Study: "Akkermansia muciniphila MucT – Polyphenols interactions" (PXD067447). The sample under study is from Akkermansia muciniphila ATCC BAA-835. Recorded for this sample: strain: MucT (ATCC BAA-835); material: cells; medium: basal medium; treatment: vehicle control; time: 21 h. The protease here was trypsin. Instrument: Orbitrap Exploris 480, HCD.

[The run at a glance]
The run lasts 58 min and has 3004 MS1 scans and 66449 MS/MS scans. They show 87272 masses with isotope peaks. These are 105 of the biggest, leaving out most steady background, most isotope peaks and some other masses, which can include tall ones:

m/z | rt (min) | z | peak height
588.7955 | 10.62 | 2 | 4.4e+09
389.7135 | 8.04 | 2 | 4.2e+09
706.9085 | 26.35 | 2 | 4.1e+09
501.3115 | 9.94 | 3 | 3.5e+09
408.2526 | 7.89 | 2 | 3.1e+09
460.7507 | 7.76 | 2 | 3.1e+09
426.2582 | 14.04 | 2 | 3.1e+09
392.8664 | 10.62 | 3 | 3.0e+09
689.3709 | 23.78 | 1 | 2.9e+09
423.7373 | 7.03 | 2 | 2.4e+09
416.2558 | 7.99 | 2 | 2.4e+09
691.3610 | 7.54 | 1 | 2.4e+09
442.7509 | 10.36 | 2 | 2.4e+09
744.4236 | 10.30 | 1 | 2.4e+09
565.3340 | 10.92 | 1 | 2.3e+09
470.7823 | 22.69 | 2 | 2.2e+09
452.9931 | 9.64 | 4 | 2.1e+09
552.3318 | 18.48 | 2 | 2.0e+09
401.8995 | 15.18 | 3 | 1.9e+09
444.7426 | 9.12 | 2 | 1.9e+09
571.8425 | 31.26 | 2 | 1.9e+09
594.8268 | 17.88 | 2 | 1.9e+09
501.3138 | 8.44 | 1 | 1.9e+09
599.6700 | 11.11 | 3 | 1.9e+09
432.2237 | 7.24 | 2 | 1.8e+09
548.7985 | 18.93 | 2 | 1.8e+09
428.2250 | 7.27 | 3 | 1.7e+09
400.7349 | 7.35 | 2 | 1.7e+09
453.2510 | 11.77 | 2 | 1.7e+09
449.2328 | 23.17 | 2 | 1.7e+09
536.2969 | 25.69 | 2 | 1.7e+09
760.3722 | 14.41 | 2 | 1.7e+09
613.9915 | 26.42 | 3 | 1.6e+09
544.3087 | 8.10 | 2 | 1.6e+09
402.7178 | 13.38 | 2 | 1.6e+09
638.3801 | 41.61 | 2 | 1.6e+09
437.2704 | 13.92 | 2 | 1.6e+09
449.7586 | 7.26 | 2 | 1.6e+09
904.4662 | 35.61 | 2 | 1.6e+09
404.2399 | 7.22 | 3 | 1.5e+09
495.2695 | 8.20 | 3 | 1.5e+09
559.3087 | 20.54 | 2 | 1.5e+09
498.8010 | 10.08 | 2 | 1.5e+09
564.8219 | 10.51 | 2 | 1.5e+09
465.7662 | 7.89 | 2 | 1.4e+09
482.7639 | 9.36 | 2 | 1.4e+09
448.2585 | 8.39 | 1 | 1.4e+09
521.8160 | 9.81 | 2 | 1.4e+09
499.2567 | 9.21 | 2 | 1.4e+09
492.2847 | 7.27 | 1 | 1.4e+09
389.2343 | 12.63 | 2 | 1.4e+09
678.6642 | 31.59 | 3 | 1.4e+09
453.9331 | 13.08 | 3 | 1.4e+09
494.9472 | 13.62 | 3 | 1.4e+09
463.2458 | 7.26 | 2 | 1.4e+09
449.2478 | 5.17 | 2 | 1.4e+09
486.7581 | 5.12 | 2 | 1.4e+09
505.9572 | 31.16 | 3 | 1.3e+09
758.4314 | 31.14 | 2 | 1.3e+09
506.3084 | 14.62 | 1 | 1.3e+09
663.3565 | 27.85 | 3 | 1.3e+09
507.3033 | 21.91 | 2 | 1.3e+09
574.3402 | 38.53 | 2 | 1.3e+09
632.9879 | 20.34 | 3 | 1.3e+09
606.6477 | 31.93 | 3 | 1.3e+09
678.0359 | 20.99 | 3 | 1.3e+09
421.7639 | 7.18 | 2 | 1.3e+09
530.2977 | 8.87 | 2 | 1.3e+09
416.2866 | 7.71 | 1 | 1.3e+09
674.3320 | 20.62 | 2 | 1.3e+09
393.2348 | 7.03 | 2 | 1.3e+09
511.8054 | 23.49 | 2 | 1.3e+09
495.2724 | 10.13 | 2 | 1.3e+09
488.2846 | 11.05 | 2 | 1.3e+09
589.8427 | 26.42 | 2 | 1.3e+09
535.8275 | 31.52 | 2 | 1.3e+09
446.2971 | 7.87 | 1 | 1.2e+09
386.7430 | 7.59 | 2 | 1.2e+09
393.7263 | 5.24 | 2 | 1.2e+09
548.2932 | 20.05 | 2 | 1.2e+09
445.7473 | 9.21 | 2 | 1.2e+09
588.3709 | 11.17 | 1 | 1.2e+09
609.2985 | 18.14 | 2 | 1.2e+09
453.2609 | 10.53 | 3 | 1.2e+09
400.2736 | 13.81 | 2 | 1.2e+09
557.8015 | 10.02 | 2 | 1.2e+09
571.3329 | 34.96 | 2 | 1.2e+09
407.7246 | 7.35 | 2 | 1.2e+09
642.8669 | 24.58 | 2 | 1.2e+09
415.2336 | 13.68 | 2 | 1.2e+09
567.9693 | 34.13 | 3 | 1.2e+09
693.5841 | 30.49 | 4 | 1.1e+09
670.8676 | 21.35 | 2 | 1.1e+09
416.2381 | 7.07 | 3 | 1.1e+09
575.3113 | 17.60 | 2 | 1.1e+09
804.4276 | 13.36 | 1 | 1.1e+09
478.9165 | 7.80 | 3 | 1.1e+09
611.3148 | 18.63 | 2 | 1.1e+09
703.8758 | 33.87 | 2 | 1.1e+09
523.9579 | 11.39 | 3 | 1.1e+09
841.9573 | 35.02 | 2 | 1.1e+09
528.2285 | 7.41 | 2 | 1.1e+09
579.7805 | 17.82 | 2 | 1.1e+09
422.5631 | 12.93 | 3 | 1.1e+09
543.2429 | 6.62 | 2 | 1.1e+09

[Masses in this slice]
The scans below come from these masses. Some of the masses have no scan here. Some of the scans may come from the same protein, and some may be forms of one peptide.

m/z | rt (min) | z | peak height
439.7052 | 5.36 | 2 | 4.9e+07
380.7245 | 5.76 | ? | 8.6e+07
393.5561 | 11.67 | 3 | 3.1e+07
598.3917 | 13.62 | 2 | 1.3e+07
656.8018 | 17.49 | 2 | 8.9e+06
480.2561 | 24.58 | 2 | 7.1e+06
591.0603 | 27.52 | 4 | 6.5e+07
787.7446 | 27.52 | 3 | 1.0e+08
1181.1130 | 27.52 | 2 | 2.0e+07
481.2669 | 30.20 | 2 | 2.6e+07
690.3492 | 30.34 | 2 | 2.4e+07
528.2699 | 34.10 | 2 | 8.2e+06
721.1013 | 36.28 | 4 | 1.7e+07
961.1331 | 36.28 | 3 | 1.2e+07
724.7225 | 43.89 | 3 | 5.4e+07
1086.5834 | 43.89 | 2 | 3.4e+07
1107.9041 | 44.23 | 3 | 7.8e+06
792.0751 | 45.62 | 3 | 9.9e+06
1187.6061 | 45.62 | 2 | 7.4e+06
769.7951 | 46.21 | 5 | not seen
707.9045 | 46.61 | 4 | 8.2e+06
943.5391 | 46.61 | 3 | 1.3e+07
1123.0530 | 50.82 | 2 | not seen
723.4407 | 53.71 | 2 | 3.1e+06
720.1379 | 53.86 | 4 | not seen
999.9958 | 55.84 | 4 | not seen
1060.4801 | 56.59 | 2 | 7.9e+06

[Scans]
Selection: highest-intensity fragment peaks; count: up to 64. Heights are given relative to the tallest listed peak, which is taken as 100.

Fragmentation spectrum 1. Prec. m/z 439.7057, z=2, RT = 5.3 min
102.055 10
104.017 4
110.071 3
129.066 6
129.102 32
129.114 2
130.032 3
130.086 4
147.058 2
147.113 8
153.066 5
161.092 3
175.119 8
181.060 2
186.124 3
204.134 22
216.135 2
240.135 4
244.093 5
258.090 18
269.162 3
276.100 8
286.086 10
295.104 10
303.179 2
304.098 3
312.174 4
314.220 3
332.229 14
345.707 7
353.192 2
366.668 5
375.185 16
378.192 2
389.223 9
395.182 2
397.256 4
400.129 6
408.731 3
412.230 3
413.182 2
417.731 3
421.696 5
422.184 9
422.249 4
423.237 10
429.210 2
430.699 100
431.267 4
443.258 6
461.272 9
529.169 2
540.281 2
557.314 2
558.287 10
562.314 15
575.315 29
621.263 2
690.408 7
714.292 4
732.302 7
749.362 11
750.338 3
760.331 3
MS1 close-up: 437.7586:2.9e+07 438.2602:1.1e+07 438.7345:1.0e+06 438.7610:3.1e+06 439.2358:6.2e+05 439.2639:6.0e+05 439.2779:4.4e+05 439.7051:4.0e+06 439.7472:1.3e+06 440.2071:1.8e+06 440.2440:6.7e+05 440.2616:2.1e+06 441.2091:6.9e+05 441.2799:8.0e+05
Marked peaks: no ion series assigned
Best candidate: no peptide assigned

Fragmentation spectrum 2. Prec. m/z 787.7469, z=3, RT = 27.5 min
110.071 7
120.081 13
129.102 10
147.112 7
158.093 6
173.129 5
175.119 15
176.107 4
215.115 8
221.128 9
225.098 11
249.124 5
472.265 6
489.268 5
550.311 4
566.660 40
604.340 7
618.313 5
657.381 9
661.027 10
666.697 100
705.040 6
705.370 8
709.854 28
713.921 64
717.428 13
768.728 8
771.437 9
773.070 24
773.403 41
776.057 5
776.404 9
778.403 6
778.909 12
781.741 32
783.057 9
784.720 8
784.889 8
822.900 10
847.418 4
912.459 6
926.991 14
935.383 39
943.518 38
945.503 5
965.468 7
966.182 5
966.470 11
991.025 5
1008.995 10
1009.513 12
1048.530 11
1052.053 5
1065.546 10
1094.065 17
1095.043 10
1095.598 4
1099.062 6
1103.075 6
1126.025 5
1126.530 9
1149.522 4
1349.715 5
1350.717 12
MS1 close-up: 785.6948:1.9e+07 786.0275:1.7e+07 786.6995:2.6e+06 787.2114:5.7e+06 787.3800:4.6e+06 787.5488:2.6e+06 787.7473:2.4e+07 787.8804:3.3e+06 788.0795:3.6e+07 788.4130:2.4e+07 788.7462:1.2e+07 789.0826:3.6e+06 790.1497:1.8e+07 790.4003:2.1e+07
Marked peaks:
y1+	175.119
y6+	604.340
y7+	717.428
y9+	943.518
y9++	472.265
y10++	550.311
y12++	657.381
y13++	713.921
y14++	771.437
y18+++	666.697
y19+++	705.040
b2+	249.124
b8+	935.383
b10+	1149.522
b12++	709.854
b14++	822.900
b18++	1008.995
b19++	1065.546
b20++	1094.065
y1-NH3+	158.093
y2-NH3+	215.115
y17-NH3++	926.991
y18-NH3++	991.025
y19-NH3++	1048.530
y20-NH3++	1099.062
a2+	221.128
parent-H2O+++	781.741
immonium F	120.081
y19+++ isotope	705.370
Best candidate: FTDQGDRDITIRPELTASLGR (very strong, 99%)

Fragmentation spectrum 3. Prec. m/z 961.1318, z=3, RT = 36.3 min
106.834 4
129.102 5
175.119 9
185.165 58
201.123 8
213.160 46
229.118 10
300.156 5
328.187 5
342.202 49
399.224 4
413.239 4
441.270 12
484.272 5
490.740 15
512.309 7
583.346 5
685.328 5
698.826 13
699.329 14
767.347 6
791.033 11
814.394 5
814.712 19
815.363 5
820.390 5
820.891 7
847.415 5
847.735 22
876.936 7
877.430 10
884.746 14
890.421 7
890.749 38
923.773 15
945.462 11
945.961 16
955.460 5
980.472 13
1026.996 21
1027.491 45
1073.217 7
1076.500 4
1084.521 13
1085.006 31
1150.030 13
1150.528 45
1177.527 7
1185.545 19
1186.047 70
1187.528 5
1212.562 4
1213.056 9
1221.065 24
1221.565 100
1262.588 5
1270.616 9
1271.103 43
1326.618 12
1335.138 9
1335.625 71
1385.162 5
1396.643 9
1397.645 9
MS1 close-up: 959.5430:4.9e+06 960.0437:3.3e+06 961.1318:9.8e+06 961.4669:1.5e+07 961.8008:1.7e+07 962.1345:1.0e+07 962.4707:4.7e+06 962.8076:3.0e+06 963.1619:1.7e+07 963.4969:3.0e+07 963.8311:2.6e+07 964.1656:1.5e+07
Marked peaks:
y1+	175.119
y8+	980.472
y8++	490.740
y12+	1396.643
y12++	698.826
y14++	820.390
y15++	876.936
y16++	945.462
y17++	1026.996
y18++	1084.521
y19++	1150.030
y20++	1185.545
y21++	1221.065
y22++	1270.616
y23++	1335.138
y23+++	890.421
b2+	213.160
b3+	342.202
b4+	441.270
b5+	512.309
b6+	583.346
y21-NH3++	1212.562
y23-NH3++	1326.618
a2+	185.165
parent-NH3+++	955.460
int EVA	300.156
int VEV	328.187
int VEVA	399.224
y12++ isotope	699.329
y14++ isotope	820.891
y15++ isotope	877.430
y16++ isotope	945.961
y17++ isotope	1027.491
y21-NH3++ isotope	1213.056
y12+ isotope	1397.645
Best candidate: LVEVAAMDYHLKDMGIDMAGEFNRR (very strong, 99%)

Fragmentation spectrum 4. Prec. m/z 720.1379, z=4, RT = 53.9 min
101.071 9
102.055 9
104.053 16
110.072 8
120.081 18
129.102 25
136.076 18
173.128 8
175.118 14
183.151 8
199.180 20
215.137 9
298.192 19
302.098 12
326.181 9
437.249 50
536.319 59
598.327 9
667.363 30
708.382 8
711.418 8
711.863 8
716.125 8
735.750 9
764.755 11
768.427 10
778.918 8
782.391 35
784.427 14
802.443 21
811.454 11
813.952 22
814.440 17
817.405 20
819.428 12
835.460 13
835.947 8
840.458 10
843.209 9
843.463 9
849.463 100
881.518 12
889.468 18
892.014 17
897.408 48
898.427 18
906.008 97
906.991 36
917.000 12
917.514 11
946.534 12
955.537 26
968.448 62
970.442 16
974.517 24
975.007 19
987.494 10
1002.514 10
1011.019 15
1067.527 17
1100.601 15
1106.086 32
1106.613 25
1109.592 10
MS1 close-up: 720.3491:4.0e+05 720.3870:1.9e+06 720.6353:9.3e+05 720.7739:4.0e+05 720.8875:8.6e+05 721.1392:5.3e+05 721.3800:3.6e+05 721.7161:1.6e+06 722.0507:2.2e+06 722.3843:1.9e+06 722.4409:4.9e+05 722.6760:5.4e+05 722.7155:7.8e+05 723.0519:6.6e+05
Marked peaks:
y1+	175.118
y3+	437.249
y4+	536.319
y5+	667.363
y6+	782.391
y7+	897.408
y8+	968.448
y9+	1067.527
y16++	889.468
y18++	974.517
b9+	817.405
b11+	987.494
b12+	1100.601
b17++	813.952
b18++	849.463
b19++	906.008
b20++	955.537
b23++	1106.086
b25+++	814.440
b13-H2O++	598.327
b18-H2O++	840.458
b20-H2O++	946.534
int ADD	302.098
immonium E	102.055
immonium M	104.053
immonium Y	136.076
Best candidate: SGVGKSETALGLIERGAALVADDMVYVR (very strong, 99%)

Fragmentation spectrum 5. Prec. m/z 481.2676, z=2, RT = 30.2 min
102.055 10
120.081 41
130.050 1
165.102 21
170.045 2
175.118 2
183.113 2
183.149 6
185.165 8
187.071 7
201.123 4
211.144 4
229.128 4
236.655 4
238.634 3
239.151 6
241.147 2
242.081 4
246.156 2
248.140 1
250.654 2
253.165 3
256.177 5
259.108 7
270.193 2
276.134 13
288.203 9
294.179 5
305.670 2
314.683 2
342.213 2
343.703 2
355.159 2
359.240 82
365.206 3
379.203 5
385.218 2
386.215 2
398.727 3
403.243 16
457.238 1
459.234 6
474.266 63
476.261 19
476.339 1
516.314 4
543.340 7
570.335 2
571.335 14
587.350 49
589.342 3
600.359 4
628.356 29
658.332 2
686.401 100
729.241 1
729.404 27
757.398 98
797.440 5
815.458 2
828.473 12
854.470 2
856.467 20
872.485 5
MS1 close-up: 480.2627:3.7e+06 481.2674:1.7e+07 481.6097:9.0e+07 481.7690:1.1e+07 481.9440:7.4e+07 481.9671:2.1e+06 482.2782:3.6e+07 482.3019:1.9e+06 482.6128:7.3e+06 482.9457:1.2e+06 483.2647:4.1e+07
Marked peaks:
y1+	175.118
y3+	379.203
y4+	476.261
y4++	238.634
y5+	589.342
y6+	686.401
y6++	343.703
b2+	276.134
y4-NH3+	459.234
y7-NH3+	797.440
b2-NH3+	259.108
a2+	248.140
immonium F	120.081
Best candidate: FQPLPGFR (very strong, 99%)
Likely co-fragmented peptide: VRFPAGEVIDIRA (3+, m/z 481.61): y2+ 246.156, b2+ 256.177, y3+ 359.240, b3+ 403.243, y4+ 474.266, b5+ 571.335, y5+ 587.350, b6+ 628.356, b7+ 757.398, y7+ 815.458, b8+ 856.467, y8+ 872.485

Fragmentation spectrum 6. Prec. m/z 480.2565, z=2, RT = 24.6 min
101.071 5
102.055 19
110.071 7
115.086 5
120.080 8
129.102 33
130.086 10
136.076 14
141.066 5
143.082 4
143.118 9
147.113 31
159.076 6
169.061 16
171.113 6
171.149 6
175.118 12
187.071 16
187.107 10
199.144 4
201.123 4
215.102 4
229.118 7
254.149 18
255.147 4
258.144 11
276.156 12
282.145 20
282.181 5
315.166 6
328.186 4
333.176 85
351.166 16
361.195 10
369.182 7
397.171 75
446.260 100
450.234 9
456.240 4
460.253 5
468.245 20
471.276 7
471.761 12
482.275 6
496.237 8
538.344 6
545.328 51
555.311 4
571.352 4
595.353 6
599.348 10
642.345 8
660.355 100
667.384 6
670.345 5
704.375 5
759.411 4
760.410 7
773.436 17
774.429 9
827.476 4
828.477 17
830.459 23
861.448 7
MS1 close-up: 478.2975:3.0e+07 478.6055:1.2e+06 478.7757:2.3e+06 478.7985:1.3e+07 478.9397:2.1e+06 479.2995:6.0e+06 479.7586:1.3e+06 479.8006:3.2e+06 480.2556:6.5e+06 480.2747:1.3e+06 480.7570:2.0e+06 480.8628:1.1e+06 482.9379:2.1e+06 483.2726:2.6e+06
Marked peaks:
y1+	147.113
y2+	276.156
y3+	333.176
y4+	446.260
y5+	545.328
y6+	660.355
y7+	773.436
y8+	830.459
b2+	187.071
y1-H2O+	129.102
y1-NH3+	130.086
y2-H2O+	258.144
y3-H2O+	315.166
y6-H2O+	642.345
b2-H2O+	169.061
b3-H2O+	282.145
b4-H2O+	397.171
b5-H2O+	496.237
a1+	102.055
a2+	159.076
int GL-CO	143.118
int GL	171.113
int DV-CO	187.107
int LD-CO	201.123
int DV	215.102
int LD	229.118
int LDV	328.186
Best candidate: EGLDVLGEK (very strong, 99%)

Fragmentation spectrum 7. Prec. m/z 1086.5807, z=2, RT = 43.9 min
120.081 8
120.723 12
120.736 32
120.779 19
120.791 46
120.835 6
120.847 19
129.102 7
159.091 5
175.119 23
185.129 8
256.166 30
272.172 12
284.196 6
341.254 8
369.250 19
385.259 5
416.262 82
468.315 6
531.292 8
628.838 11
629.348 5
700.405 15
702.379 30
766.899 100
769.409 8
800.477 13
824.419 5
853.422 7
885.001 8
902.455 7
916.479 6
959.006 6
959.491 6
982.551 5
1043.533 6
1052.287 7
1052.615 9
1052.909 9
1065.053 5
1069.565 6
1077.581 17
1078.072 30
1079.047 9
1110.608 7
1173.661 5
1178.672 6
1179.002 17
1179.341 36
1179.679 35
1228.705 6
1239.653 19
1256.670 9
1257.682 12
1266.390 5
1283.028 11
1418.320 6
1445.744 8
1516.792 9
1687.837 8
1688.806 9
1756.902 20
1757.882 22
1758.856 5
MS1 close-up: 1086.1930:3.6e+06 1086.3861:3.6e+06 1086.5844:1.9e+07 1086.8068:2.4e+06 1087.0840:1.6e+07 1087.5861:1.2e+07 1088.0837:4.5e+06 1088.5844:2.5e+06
Marked peaks:
y1+	175.119
y4+	416.262
y5+	531.292
y7+	800.477
y11+	1256.670
y11++	628.838
y12++	702.379
y13++	766.899
y14++	824.419
y16++	902.455
y17++	959.006
b3+	256.166
b4+	369.250
b5+	468.315
b8+	769.409
b9+	916.479
b16+	1756.902
y9-NH3+	1043.533
y11-NH3+	1239.653
y15-NH3+	1687.837
a4+	341.254
parent-H2O++	1077.581
parent-NH3++	1078.072
int AL	185.129
immonium F	120.081
y11+ isotope	1257.682
Best candidate: AALIVGDEFPVMELRDLGAR (very strong, 99%)

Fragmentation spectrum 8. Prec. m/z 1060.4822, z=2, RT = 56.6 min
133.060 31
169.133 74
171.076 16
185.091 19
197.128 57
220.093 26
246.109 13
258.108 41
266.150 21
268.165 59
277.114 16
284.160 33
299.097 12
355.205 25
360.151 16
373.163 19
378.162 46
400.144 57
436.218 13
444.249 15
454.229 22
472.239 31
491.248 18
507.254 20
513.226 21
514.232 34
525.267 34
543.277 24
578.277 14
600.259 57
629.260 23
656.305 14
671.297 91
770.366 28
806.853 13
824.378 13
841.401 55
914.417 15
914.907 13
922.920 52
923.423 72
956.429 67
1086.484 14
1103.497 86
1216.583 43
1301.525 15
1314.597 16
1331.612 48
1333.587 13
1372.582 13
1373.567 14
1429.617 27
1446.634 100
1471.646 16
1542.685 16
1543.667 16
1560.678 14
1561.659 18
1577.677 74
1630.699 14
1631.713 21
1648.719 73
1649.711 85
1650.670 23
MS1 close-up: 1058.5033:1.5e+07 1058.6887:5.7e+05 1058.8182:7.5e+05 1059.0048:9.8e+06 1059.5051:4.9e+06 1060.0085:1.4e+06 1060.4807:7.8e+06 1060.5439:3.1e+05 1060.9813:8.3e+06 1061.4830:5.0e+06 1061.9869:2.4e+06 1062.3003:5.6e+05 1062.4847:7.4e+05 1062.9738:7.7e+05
Marked peaks:
y1+	133.060
y2+	220.093
y3+	277.114
y4+	378.162
y5+	491.248
y6+	578.277
y10+	956.429
y11+	1103.497
y12+	1216.583
y13+	1331.612
y14+	1446.634
y15+	1577.677
y16+	1648.719
b5+	472.239
b6+	543.277
b12+	1301.525
b13+	1372.582
b14+	1471.646
b15+	1542.685
y4-H2O+	360.151
y14-NH3+	1429.617
y16-H2O+	1630.699
b2-H2O+	171.076
b3-H2O+	258.108
b5-H2O+	454.229
b6-H2O+	525.267
b7-H2O+	656.305
a5+	444.249
int PV-CO	169.133
int SP	185.091
int PV	197.128
int TGS	246.109
int SPV-H2O	266.150
int PVA	268.165
int SPV	284.160
int PVAMD	514.232
int PVAMDD	629.260
y16-H2O+ isotope	1631.713
y16+ isotope	1649.711
Best candidate: TSSPVAMDDLFDAVASLTGSN with a sodium ion in place of a proton (+21.982 Da); the site is not settled (strong, 90%)

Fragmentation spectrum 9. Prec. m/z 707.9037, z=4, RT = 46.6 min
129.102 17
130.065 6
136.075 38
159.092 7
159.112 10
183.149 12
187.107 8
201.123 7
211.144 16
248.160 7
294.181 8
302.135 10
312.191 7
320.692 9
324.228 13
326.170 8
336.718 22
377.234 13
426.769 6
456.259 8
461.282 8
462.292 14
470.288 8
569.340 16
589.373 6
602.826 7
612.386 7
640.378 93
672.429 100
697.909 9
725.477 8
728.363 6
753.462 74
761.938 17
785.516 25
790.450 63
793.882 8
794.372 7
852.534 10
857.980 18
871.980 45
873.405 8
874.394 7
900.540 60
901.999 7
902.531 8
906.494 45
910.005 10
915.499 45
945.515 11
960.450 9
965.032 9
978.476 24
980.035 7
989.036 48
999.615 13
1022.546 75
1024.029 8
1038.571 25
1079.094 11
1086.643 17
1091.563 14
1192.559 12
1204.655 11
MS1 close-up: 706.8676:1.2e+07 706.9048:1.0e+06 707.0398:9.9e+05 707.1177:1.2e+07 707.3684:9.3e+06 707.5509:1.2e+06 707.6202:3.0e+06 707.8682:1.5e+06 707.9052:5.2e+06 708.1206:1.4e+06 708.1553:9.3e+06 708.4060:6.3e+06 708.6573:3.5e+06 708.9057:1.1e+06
Marked peaks:
y2+	248.160
y4+	462.292
y6+	672.429
y6++	336.718
y7+	785.516
y8+	900.540
y9+	999.615
y10+	1086.643
y16++	910.005
y17++	945.515
y18++	989.036
y19++	1038.571
b4+	456.259
b5+	569.340
b6+	640.378
b6++	320.692
b7+	753.462
b7++	377.234
b8+	852.534
b8++	426.769
b9++	470.288
b13++	697.909
b14++	761.938
b15++	790.450
b16++	871.980
b17++	915.499
b18++	965.032
b19++	1022.546
b20++	1079.094
y1-H2O+	129.102
y18-H2O++	980.035
b9-H2O++	461.282
b17-H2O++	906.494
a6+	612.386
int VS-CO	159.112
int LP-CO	183.149
int VS	187.107
int LP	211.144
int PLT-H2O	294.181
int SVD	302.135
int PLT	312.191
int LPL	324.228
int DLP	326.170
immonium Y	136.075
Best candidate: RAEVLAIVSALRDQGYSVDLPLTLTK (very strong, 99%)

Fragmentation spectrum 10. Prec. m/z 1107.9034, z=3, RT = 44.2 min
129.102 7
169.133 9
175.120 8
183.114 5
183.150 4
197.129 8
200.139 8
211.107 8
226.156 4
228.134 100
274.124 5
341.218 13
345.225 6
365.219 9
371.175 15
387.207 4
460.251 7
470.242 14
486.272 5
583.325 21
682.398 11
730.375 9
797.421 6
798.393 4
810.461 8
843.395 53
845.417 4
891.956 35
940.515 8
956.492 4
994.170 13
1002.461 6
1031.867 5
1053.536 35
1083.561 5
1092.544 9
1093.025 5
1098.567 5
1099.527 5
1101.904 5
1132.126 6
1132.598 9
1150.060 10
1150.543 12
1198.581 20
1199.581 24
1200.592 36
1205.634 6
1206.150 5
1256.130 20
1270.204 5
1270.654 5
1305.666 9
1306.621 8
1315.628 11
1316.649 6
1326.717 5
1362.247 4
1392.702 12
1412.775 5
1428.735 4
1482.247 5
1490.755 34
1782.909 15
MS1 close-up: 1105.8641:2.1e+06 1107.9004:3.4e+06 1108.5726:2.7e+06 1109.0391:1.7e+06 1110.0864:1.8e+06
Marked peaks: no ion series assigned
Best candidate: unknown

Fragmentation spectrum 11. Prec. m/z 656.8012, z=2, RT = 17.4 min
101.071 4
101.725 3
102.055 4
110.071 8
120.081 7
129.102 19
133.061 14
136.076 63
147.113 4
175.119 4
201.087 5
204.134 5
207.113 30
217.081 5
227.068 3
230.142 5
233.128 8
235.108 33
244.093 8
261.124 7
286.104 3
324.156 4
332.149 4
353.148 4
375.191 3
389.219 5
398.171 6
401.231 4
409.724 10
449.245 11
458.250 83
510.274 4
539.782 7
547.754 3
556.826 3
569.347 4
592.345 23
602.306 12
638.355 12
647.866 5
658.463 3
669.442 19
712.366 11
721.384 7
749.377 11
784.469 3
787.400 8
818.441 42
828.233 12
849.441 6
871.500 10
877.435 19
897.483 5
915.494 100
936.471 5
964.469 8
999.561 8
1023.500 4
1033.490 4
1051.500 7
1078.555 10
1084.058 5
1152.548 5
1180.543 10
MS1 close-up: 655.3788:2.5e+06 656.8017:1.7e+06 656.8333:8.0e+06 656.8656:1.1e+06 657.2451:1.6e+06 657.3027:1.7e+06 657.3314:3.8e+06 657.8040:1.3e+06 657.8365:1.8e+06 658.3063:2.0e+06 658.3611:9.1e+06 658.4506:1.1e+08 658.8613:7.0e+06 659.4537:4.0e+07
Marked peaks:
y1+	133.061
b3+	401.231
b5+	602.306
b6+	749.377
b6++	375.191
b7+	877.435
b8+	964.469
b9+	1051.500
b10+	1180.543
y2-H2O+	244.093
b9-H2O+	1033.490
a7+	849.441
a8+	936.471
a9+	1023.500
a10+	1152.548
immonium Q	101.071
immonium E	102.055
immonium F	120.081
Best candidate: RLMSNFQSSEN (strong, 90%)
Likely co-fragmented peptide: AYYPPEPYKGK (2+, m/z 656.83): y1+ 147.113, y2+ 204.134, b2+ 235.108, b3+ 398.171, y5+ 592.345, y6+ 721.384, y7+ 818.441, y8+ 915.494, y9+ 1078.555

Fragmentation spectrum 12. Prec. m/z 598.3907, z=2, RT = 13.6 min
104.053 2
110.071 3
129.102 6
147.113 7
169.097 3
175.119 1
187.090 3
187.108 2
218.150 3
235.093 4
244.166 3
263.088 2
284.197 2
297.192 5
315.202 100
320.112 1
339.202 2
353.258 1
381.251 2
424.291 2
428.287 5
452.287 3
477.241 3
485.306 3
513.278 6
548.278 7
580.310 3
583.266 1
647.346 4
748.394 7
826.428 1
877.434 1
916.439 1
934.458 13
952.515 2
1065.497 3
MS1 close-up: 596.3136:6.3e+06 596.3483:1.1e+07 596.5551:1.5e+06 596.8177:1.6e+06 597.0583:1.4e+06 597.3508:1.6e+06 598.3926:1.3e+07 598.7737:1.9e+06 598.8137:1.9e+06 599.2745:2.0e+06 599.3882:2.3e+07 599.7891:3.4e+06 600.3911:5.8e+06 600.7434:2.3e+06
Marked peaks:
y1+	147.113
y2+	218.150
y3+	315.202
y4+	428.287
y1-H2O+	129.102
y3-H2O+	297.192
int PA	169.097
Best candidate: LDLIVTLIPAK (weak, 45%)
Likely co-fragmented peptide: MMGETVAGSASR (2+, m/z 598.77): y1+ 175.119, b2+ 263.088, b3+ 320.112, y5+ 477.241, y6+ 548.278, y7+ 647.346, y8+ 748.394, y9+ 877.434, y10+ 934.458, y11+ 1065.497

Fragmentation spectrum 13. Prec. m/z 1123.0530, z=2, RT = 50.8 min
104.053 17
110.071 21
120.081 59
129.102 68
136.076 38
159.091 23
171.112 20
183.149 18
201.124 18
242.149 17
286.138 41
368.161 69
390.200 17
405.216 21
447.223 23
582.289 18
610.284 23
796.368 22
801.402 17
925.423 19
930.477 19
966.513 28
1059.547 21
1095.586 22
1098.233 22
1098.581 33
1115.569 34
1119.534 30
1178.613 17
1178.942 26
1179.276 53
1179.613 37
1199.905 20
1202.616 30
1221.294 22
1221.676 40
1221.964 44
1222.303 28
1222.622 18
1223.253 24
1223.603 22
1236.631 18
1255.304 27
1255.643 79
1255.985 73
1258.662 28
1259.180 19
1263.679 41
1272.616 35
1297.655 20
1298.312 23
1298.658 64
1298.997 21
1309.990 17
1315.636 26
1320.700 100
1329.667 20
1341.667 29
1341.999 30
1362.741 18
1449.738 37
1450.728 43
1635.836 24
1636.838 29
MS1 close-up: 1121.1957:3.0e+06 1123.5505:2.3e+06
Marked peaks:
y8+	966.513
y11+	1263.679
y12+	1320.700
y13+	1449.738
y14+	1635.836
b3+	368.161
b5+	610.284
b6+	796.368
b7+	925.423
y1-H2O+	129.102
y16-H2O++	930.477
a5+	582.289
int FLE	390.200
int GFLE	447.223
immonium F	120.081
immonium Y	136.076
immonium W	159.091
y14+ isotope	1636.838
Best candidate: YGFLEWEGPTVEATELYLK (strong, 90%)

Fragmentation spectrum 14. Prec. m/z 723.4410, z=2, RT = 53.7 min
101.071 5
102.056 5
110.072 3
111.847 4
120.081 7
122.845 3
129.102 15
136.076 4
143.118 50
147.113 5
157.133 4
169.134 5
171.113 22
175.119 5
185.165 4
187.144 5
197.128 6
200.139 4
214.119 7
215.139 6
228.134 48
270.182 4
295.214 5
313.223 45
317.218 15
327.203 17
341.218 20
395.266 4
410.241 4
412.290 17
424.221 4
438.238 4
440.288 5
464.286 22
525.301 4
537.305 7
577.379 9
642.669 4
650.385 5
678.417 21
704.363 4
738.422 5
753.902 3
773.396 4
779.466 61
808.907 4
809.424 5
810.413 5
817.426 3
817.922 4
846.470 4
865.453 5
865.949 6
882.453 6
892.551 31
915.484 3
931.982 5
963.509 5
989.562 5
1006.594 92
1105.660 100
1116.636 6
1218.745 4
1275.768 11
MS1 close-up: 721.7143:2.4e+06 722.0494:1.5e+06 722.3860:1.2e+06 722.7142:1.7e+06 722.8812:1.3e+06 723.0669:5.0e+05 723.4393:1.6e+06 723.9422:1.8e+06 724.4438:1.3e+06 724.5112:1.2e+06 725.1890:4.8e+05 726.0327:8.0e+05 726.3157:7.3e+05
Marked peaks:
y1+	147.113
y3+	317.218
y4+	464.286
y6+	678.417
y7+	779.466
y8+	892.551
y9+	1006.594
y10+	1105.660
y11+	1218.745
y12+	1275.768
b2+	171.113
b3+	228.134
b4+	341.218
b5+	440.288
y1-H2O+	129.102
y9-NH3+	989.562
b6-NH3+	537.305
b7-NH3+	650.385
a2+	143.118
a3+	200.139
a4+	313.223
a5+	412.290
int IT-CO	187.144
int IT-H2O	197.128
int VN	214.119
int IT	215.139
int GIV	270.182
int IVN	327.203
immonium F	120.081
Best candidate: GLGIVNITTLFGLK (very strong, 99%)

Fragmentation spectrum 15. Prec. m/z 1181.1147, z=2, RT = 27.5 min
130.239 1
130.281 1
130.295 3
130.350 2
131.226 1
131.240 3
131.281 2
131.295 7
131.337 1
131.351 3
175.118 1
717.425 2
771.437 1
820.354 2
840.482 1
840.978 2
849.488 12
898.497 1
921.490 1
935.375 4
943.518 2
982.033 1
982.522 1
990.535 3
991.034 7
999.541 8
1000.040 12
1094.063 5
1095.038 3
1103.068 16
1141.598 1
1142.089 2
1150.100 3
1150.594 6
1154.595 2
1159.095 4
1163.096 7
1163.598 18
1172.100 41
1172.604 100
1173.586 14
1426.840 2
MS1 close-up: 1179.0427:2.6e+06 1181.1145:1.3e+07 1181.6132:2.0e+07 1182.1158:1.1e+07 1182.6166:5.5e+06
Same neutral mass as scan 2, in a different charge state and at about the same time. Shared peaks include that scan's b8+, b20++, y1+, y7+, y9+ and y14++.
Marked peaks:
y1+	175.118
y7+	717.425
y9+	943.518
y13+	1426.840
y14++	771.437
y15++	849.488
y18++	999.541
b7+	820.354
b8+	935.375
b20++	1094.063
y15-H2O++	840.482
y15-NH3++	840.978
y16-NH3++	898.497
y18-H2O++	990.535
y18-NH3++	991.034
parent-H2O++	1172.100
parent-NH3++	1172.604
y18++ isotope	1000.040
Best candidate: FTDQGDRDITIRPELTASLGR (strong, 90%)

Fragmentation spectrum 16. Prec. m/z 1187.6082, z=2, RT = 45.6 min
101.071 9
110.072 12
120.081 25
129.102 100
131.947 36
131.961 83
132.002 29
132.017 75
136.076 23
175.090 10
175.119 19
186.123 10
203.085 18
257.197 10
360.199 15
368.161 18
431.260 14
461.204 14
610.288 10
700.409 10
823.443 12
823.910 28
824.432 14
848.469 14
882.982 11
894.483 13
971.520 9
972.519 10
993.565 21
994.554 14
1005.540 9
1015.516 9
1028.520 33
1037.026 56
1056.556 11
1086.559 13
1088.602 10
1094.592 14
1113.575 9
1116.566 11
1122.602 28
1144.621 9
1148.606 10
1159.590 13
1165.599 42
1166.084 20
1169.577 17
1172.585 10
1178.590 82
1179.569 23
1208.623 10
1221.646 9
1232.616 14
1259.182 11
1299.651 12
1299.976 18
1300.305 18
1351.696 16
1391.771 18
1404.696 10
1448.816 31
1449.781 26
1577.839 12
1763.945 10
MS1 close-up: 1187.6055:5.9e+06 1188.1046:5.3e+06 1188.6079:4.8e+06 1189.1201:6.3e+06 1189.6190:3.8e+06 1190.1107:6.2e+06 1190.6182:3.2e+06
Marked peaks:
y9+	1094.592
y12+	1391.771
y13+	1448.816
y14+	1577.839
y15+	1763.945
b3+	368.161
b5+	610.288
y1-H2O+	129.102
y2-H2O+	257.197
b2-H2O+	203.085
parent-NH3++	1178.590
immonium F	120.081
immonium Y	136.076
Best candidate: YGFLEWEGPTVEATELYLKK via the M+1 peak (strong, 90%)

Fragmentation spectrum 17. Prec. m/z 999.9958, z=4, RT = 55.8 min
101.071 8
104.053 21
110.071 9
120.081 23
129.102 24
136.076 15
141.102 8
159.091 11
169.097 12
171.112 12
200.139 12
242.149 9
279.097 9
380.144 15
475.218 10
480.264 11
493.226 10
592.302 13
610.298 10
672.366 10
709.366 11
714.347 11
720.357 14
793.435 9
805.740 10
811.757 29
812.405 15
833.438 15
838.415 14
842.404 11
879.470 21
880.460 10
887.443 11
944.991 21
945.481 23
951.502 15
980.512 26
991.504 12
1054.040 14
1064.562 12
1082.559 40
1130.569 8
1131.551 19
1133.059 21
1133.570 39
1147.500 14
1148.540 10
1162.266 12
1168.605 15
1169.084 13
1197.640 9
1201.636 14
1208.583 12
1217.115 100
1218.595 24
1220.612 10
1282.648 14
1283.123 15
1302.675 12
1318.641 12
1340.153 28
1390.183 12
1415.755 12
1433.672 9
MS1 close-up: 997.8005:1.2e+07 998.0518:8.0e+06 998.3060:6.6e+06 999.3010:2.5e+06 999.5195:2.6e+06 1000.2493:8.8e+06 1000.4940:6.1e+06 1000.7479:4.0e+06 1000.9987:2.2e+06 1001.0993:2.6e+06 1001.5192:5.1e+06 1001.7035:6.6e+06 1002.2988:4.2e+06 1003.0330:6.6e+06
Marked peaks:
y4+	480.264
y6+	709.366
y7+	838.415
y8+	951.502
y10+	1201.636
y11+	1302.675
y12+	1415.755
y14++	793.435
y16++	879.470
y17++	944.991
y18++	980.512
y19++	1054.040
y20++	1082.559
y21++	1133.059
y22++	1168.605
y23++	1217.115
y23+++	811.757
y24++	1282.648
y25++	1340.153
b2+	279.097
b3+	380.144
b4+	493.226
b5+	592.302
b7+	720.357
b8+	833.438
b11+	1148.540
b13+	1318.641
b14+	1433.672
b4-H2O+	475.218
b11-H2O+	1130.569
b11-NH3+	1131.551
int PA-CO	141.102
int PA	169.097
int AV	171.112
int GAL	242.149
immonium Q	101.071
immonium M	104.053
immonium H	110.071
immonium F	120.081
immonium Y	136.076
y21++ isotope	1133.570
Best candidate: YDTLVGALSNNAVDMPATGFAMGDAVITHLIEQTPHAR (very strong, 99%)

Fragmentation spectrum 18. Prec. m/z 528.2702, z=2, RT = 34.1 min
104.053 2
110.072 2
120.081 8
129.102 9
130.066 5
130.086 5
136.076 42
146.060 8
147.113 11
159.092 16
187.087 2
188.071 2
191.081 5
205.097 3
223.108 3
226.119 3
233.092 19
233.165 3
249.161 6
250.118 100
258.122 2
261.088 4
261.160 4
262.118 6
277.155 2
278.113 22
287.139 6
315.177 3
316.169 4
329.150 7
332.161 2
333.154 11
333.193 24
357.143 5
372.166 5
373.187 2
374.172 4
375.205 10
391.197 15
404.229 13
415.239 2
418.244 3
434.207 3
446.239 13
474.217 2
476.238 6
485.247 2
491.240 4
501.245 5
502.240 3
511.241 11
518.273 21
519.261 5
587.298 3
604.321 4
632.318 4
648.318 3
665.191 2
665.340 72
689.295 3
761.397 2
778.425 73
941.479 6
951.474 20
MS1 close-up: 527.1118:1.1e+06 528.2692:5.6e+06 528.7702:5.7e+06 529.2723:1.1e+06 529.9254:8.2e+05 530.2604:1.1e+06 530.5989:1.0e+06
Marked peaks:
y1+	147.113
y2+	333.193
y3+	404.229
y4+	518.273
y5+	665.340
y6+	778.425
y7+	941.479
b2+	278.113
b3+	391.197
y1-H2O+	129.102
y1-NH3+	130.086
y2-NH3+	316.169
y4-NH3+	501.245
y5-NH3+	648.318
y6-NH3+	761.397
b2-NH3+	261.088
b3-H2O+	373.187
b3-NH3+	374.172
a2+	250.118
parent-H2O++	519.261
int LF-CO	233.165
int YL-CO	249.161
int AW	258.122
int LF	261.160
int FN	262.118
int YL	277.155
int FNA	333.154
int NAW	372.166
int LFN	375.205
int LFNA	446.239
immonium F	120.081
immonium Y	136.076
immonium W	159.092
Best candidate: NYLFNAWK (very strong, 99%)

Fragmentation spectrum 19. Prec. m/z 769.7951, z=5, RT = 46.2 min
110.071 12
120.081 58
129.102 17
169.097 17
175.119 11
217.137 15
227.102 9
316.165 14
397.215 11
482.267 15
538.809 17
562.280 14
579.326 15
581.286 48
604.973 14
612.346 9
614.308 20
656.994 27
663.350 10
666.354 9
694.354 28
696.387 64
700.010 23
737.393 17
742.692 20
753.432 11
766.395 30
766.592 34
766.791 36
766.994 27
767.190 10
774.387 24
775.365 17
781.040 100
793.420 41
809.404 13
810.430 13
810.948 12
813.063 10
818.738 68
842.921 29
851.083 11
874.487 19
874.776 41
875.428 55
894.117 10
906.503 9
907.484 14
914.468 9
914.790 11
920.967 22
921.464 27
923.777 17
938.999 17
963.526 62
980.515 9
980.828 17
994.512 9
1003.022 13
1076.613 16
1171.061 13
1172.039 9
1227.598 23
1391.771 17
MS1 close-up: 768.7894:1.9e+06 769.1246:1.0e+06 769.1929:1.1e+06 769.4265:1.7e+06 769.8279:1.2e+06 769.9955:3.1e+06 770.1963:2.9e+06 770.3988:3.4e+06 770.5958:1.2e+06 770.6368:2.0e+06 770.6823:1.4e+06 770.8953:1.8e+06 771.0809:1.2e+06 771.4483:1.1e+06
Marked peaks:
y1+	175.119
y4+	579.326
y5+	694.354
y6+	793.420
y6++	397.215
y7+	906.503
y8+	963.526
y8++	482.267
y9+	1076.613
y9++	538.809
y10++	612.346
y12+	1391.771
y12++	696.387
y15++	874.487
y16++	938.999
y17++	1003.022
b11++	666.354
b13++	774.387
b14++	842.921
b14+++	562.280
b15+++	581.286
b16++	920.967
b16+++	614.308
b17+++	656.994
b18+++	700.010
b19+++	742.692
b20++	1171.061
b20+++	781.040
b21++	1227.598
b21+++	818.738
b22+++	851.083
b23+++	874.776
b24+++	923.777
y17-NH3++	994.512
b2-H2O+	169.097
parent-NH3^5	766.395
int PAF	316.165
immonium H	110.071
immonium F	120.081
parent-NH3^5 isotope	766.592
parent-NH3^5 2nd isotope	766.791
parent-NH3^5 3rd isotope	766.994
b16++ isotope	921.464
Best candidate: VSDREAWIRFASEHGVQEQDIPAFLGIVDKFER (very strong, 99%)

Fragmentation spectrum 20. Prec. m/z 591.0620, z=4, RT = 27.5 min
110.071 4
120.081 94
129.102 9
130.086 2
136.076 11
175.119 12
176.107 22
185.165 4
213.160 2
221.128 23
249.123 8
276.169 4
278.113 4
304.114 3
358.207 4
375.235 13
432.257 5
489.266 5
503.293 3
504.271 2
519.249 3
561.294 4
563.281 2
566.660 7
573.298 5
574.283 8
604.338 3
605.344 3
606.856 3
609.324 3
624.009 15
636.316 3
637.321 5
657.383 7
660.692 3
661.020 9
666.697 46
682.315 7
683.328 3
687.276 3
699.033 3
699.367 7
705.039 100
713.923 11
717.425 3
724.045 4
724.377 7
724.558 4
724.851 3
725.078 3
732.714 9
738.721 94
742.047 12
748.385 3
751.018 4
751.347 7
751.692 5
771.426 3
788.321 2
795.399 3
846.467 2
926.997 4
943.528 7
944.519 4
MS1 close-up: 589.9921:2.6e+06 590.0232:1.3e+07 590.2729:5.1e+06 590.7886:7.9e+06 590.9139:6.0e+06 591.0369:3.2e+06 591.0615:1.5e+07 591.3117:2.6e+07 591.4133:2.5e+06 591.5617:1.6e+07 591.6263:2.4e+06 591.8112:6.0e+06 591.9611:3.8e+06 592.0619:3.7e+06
The same neutral mass as scan 2, at another charge and at about the same time. Shared peaks include that scan's y1+, y6+, y7+, y9+, y12++, y13++, y18+++ and y19+++.
Marked peaks:
y1+	175.119
y4+	432.257
y5+	503.293
y6+	604.338
y7+	717.425
y8+	846.467
y9+	943.528
y11++	606.856
y12++	657.383
y13++	713.923
y15+++	566.660
y17+++	624.009
y18+++	666.697
y19+++	705.039
y20+++	738.721
b2+	249.123
y17-NH3++	926.997
a2+	221.128
immonium F	120.081
Best candidate: FTDQGDRDITIRPELTASLGR (very strong, 99%)

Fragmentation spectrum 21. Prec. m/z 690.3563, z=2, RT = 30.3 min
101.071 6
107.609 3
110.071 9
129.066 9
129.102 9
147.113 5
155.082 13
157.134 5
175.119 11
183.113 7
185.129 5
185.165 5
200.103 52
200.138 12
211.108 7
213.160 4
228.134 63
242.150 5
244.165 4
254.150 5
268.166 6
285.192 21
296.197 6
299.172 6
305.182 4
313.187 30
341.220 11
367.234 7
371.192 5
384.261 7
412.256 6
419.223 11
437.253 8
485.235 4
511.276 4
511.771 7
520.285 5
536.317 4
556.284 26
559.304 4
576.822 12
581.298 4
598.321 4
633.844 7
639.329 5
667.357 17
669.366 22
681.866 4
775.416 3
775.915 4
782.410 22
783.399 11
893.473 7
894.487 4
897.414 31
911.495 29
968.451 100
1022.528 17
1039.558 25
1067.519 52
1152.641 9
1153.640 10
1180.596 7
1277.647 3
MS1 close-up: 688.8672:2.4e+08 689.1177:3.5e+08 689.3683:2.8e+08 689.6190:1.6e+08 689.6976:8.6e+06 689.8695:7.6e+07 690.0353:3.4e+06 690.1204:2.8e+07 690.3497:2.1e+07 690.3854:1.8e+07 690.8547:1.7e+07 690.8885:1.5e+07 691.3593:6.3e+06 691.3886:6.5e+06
Relative to scan 4, this peptide measures about 1497.82 Da lighter. Shared peaks include that scan's y1+, y3+, y4+, y5+, y7+, y8+ and y9+.
Marked peaks:
y1+	175.119
y3+	437.253
y4+	536.317
y5+	667.357
y7+	897.414
y8+	968.451
y9+	1067.519
y10+	1180.596
b2+	129.066
b3+	200.103
b4+	313.187
b5+	412.256
b7+	598.321
a2+	101.071
a4+	285.192
a5+	384.261
int AL-CO	157.134
int AL	185.129
int LV-CO	185.165
int LV	213.160
Best candidate: GAALVADDMVYVR (very strong, 99%)
Likely co-fragmented peptide: LNIQEIIHNSAK (2+, m/z 690.39): y1+ 147.113, b2+ 228.134, y3+ 305.182, b3+ 341.220, y4+ 419.223, y5+ 556.284, y6+ 669.366, y8+ 911.495, y9+ 1039.558, y10+ 1152.641

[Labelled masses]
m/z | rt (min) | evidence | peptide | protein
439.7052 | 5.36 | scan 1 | unlabelled | -
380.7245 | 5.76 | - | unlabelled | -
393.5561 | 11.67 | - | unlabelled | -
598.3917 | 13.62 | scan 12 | LDLIVTLIPAK (only a guess) | hprK, if the peptide is right
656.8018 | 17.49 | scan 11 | RLMSNFQSSEN | hprK
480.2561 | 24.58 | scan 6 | EGLDVLGEK | hprK
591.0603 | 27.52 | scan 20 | FTDQGDRDITIRPELTASLGR | Histidine--tRNA ligase (B2UKU8)
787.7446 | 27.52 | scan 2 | FTDQGDRDITIRPELTASLGR | Histidine--tRNA ligase (B2UKU8)
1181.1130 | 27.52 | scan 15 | FTDQGDRDITIRPELTASLGR | Histidine--tRNA ligase (B2UKU8)
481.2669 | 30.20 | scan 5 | FQPLPGFR | Histidine--tRNA ligase (B2UKU8)
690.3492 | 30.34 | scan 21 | GAALVADDMVYVR | hprK
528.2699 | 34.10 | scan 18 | NYLFNAWK | Histidine--tRNA ligase (B2UKU8)
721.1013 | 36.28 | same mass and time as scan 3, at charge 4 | LVEVAAMDYHLKDMGIDMAGEFNRR | hprK
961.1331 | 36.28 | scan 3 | LVEVAAMDYHLKDMGIDMAGEFNRR | hprK
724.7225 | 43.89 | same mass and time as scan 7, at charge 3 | AALIVGDEFPVMELRDLGAR | Histidine--tRNA ligase (B2UKU8)
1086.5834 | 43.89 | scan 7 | AALIVGDEFPVMELRDLGAR | Histidine--tRNA ligase (B2UKU8)
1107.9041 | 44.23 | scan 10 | unlabelled | -
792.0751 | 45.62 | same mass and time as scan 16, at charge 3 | YGFLEWEGPTVEATELYLKK via the M+1 peak | Histidine--tRNA ligase (B2UKU8)
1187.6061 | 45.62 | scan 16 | YGFLEWEGPTVEATELYLKK via the M+1 peak | Histidine--tRNA ligase (B2UKU8)
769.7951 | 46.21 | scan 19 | VSDREAWIRFASEHGVQEQDIPAFLGIVDKFER | Histidine--tRNA ligase (B2UKU8)
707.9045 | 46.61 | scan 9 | RAEVLAIVSALRDQGYSVDLPLTLTK | Histidine--tRNA ligase (B2UKU8)
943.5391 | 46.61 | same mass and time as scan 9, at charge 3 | RAEVLAIVSALRDQGYSVDLPLTLTK | Histidine--tRNA ligase (B2UKU8)
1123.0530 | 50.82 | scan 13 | YGFLEWEGPTVEATELYLK | Histidine--tRNA ligase (B2UKU8)
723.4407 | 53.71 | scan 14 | GLGIVNITTLFGLK | hprK
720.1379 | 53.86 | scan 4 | SGVGKSETALGLIERGAALVADDMVYVR | hprK
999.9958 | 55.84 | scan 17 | YDTLVGALSNNAVDMPATGFAMGDAVITHLIEQTPHAR | Histidine--tRNA ligase (B2UKU8)
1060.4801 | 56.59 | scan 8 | TSSPVAMDDLFDAVASLTGSN plus a sodium ion in place of a proton (+21.982 Da), site not determined | Histidine--tRNA ligase (B2UKU8)

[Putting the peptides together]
- Scans 2, 5, 7, 8, 9, 13, 15, 16, 17, 18, 19 and 20: 10 peptides of Histidine--tRNA ligase (Amuc_1397, B2UKU8). These scans cover residues 6-13, 24-31, 37-56, 68-88, 164-196, 283-320, 344-369 and 384-424 of its 424 residues.
- Scans 3, 4, 6, 11, 14 and 21: 6 peptides of HPr kinase/phosphorylase (hprK, B2UMM0). These scans cover residues 168-195, 217-230, 261-269 and 286-320 of its 320 residues. Scan 12 may belong here too.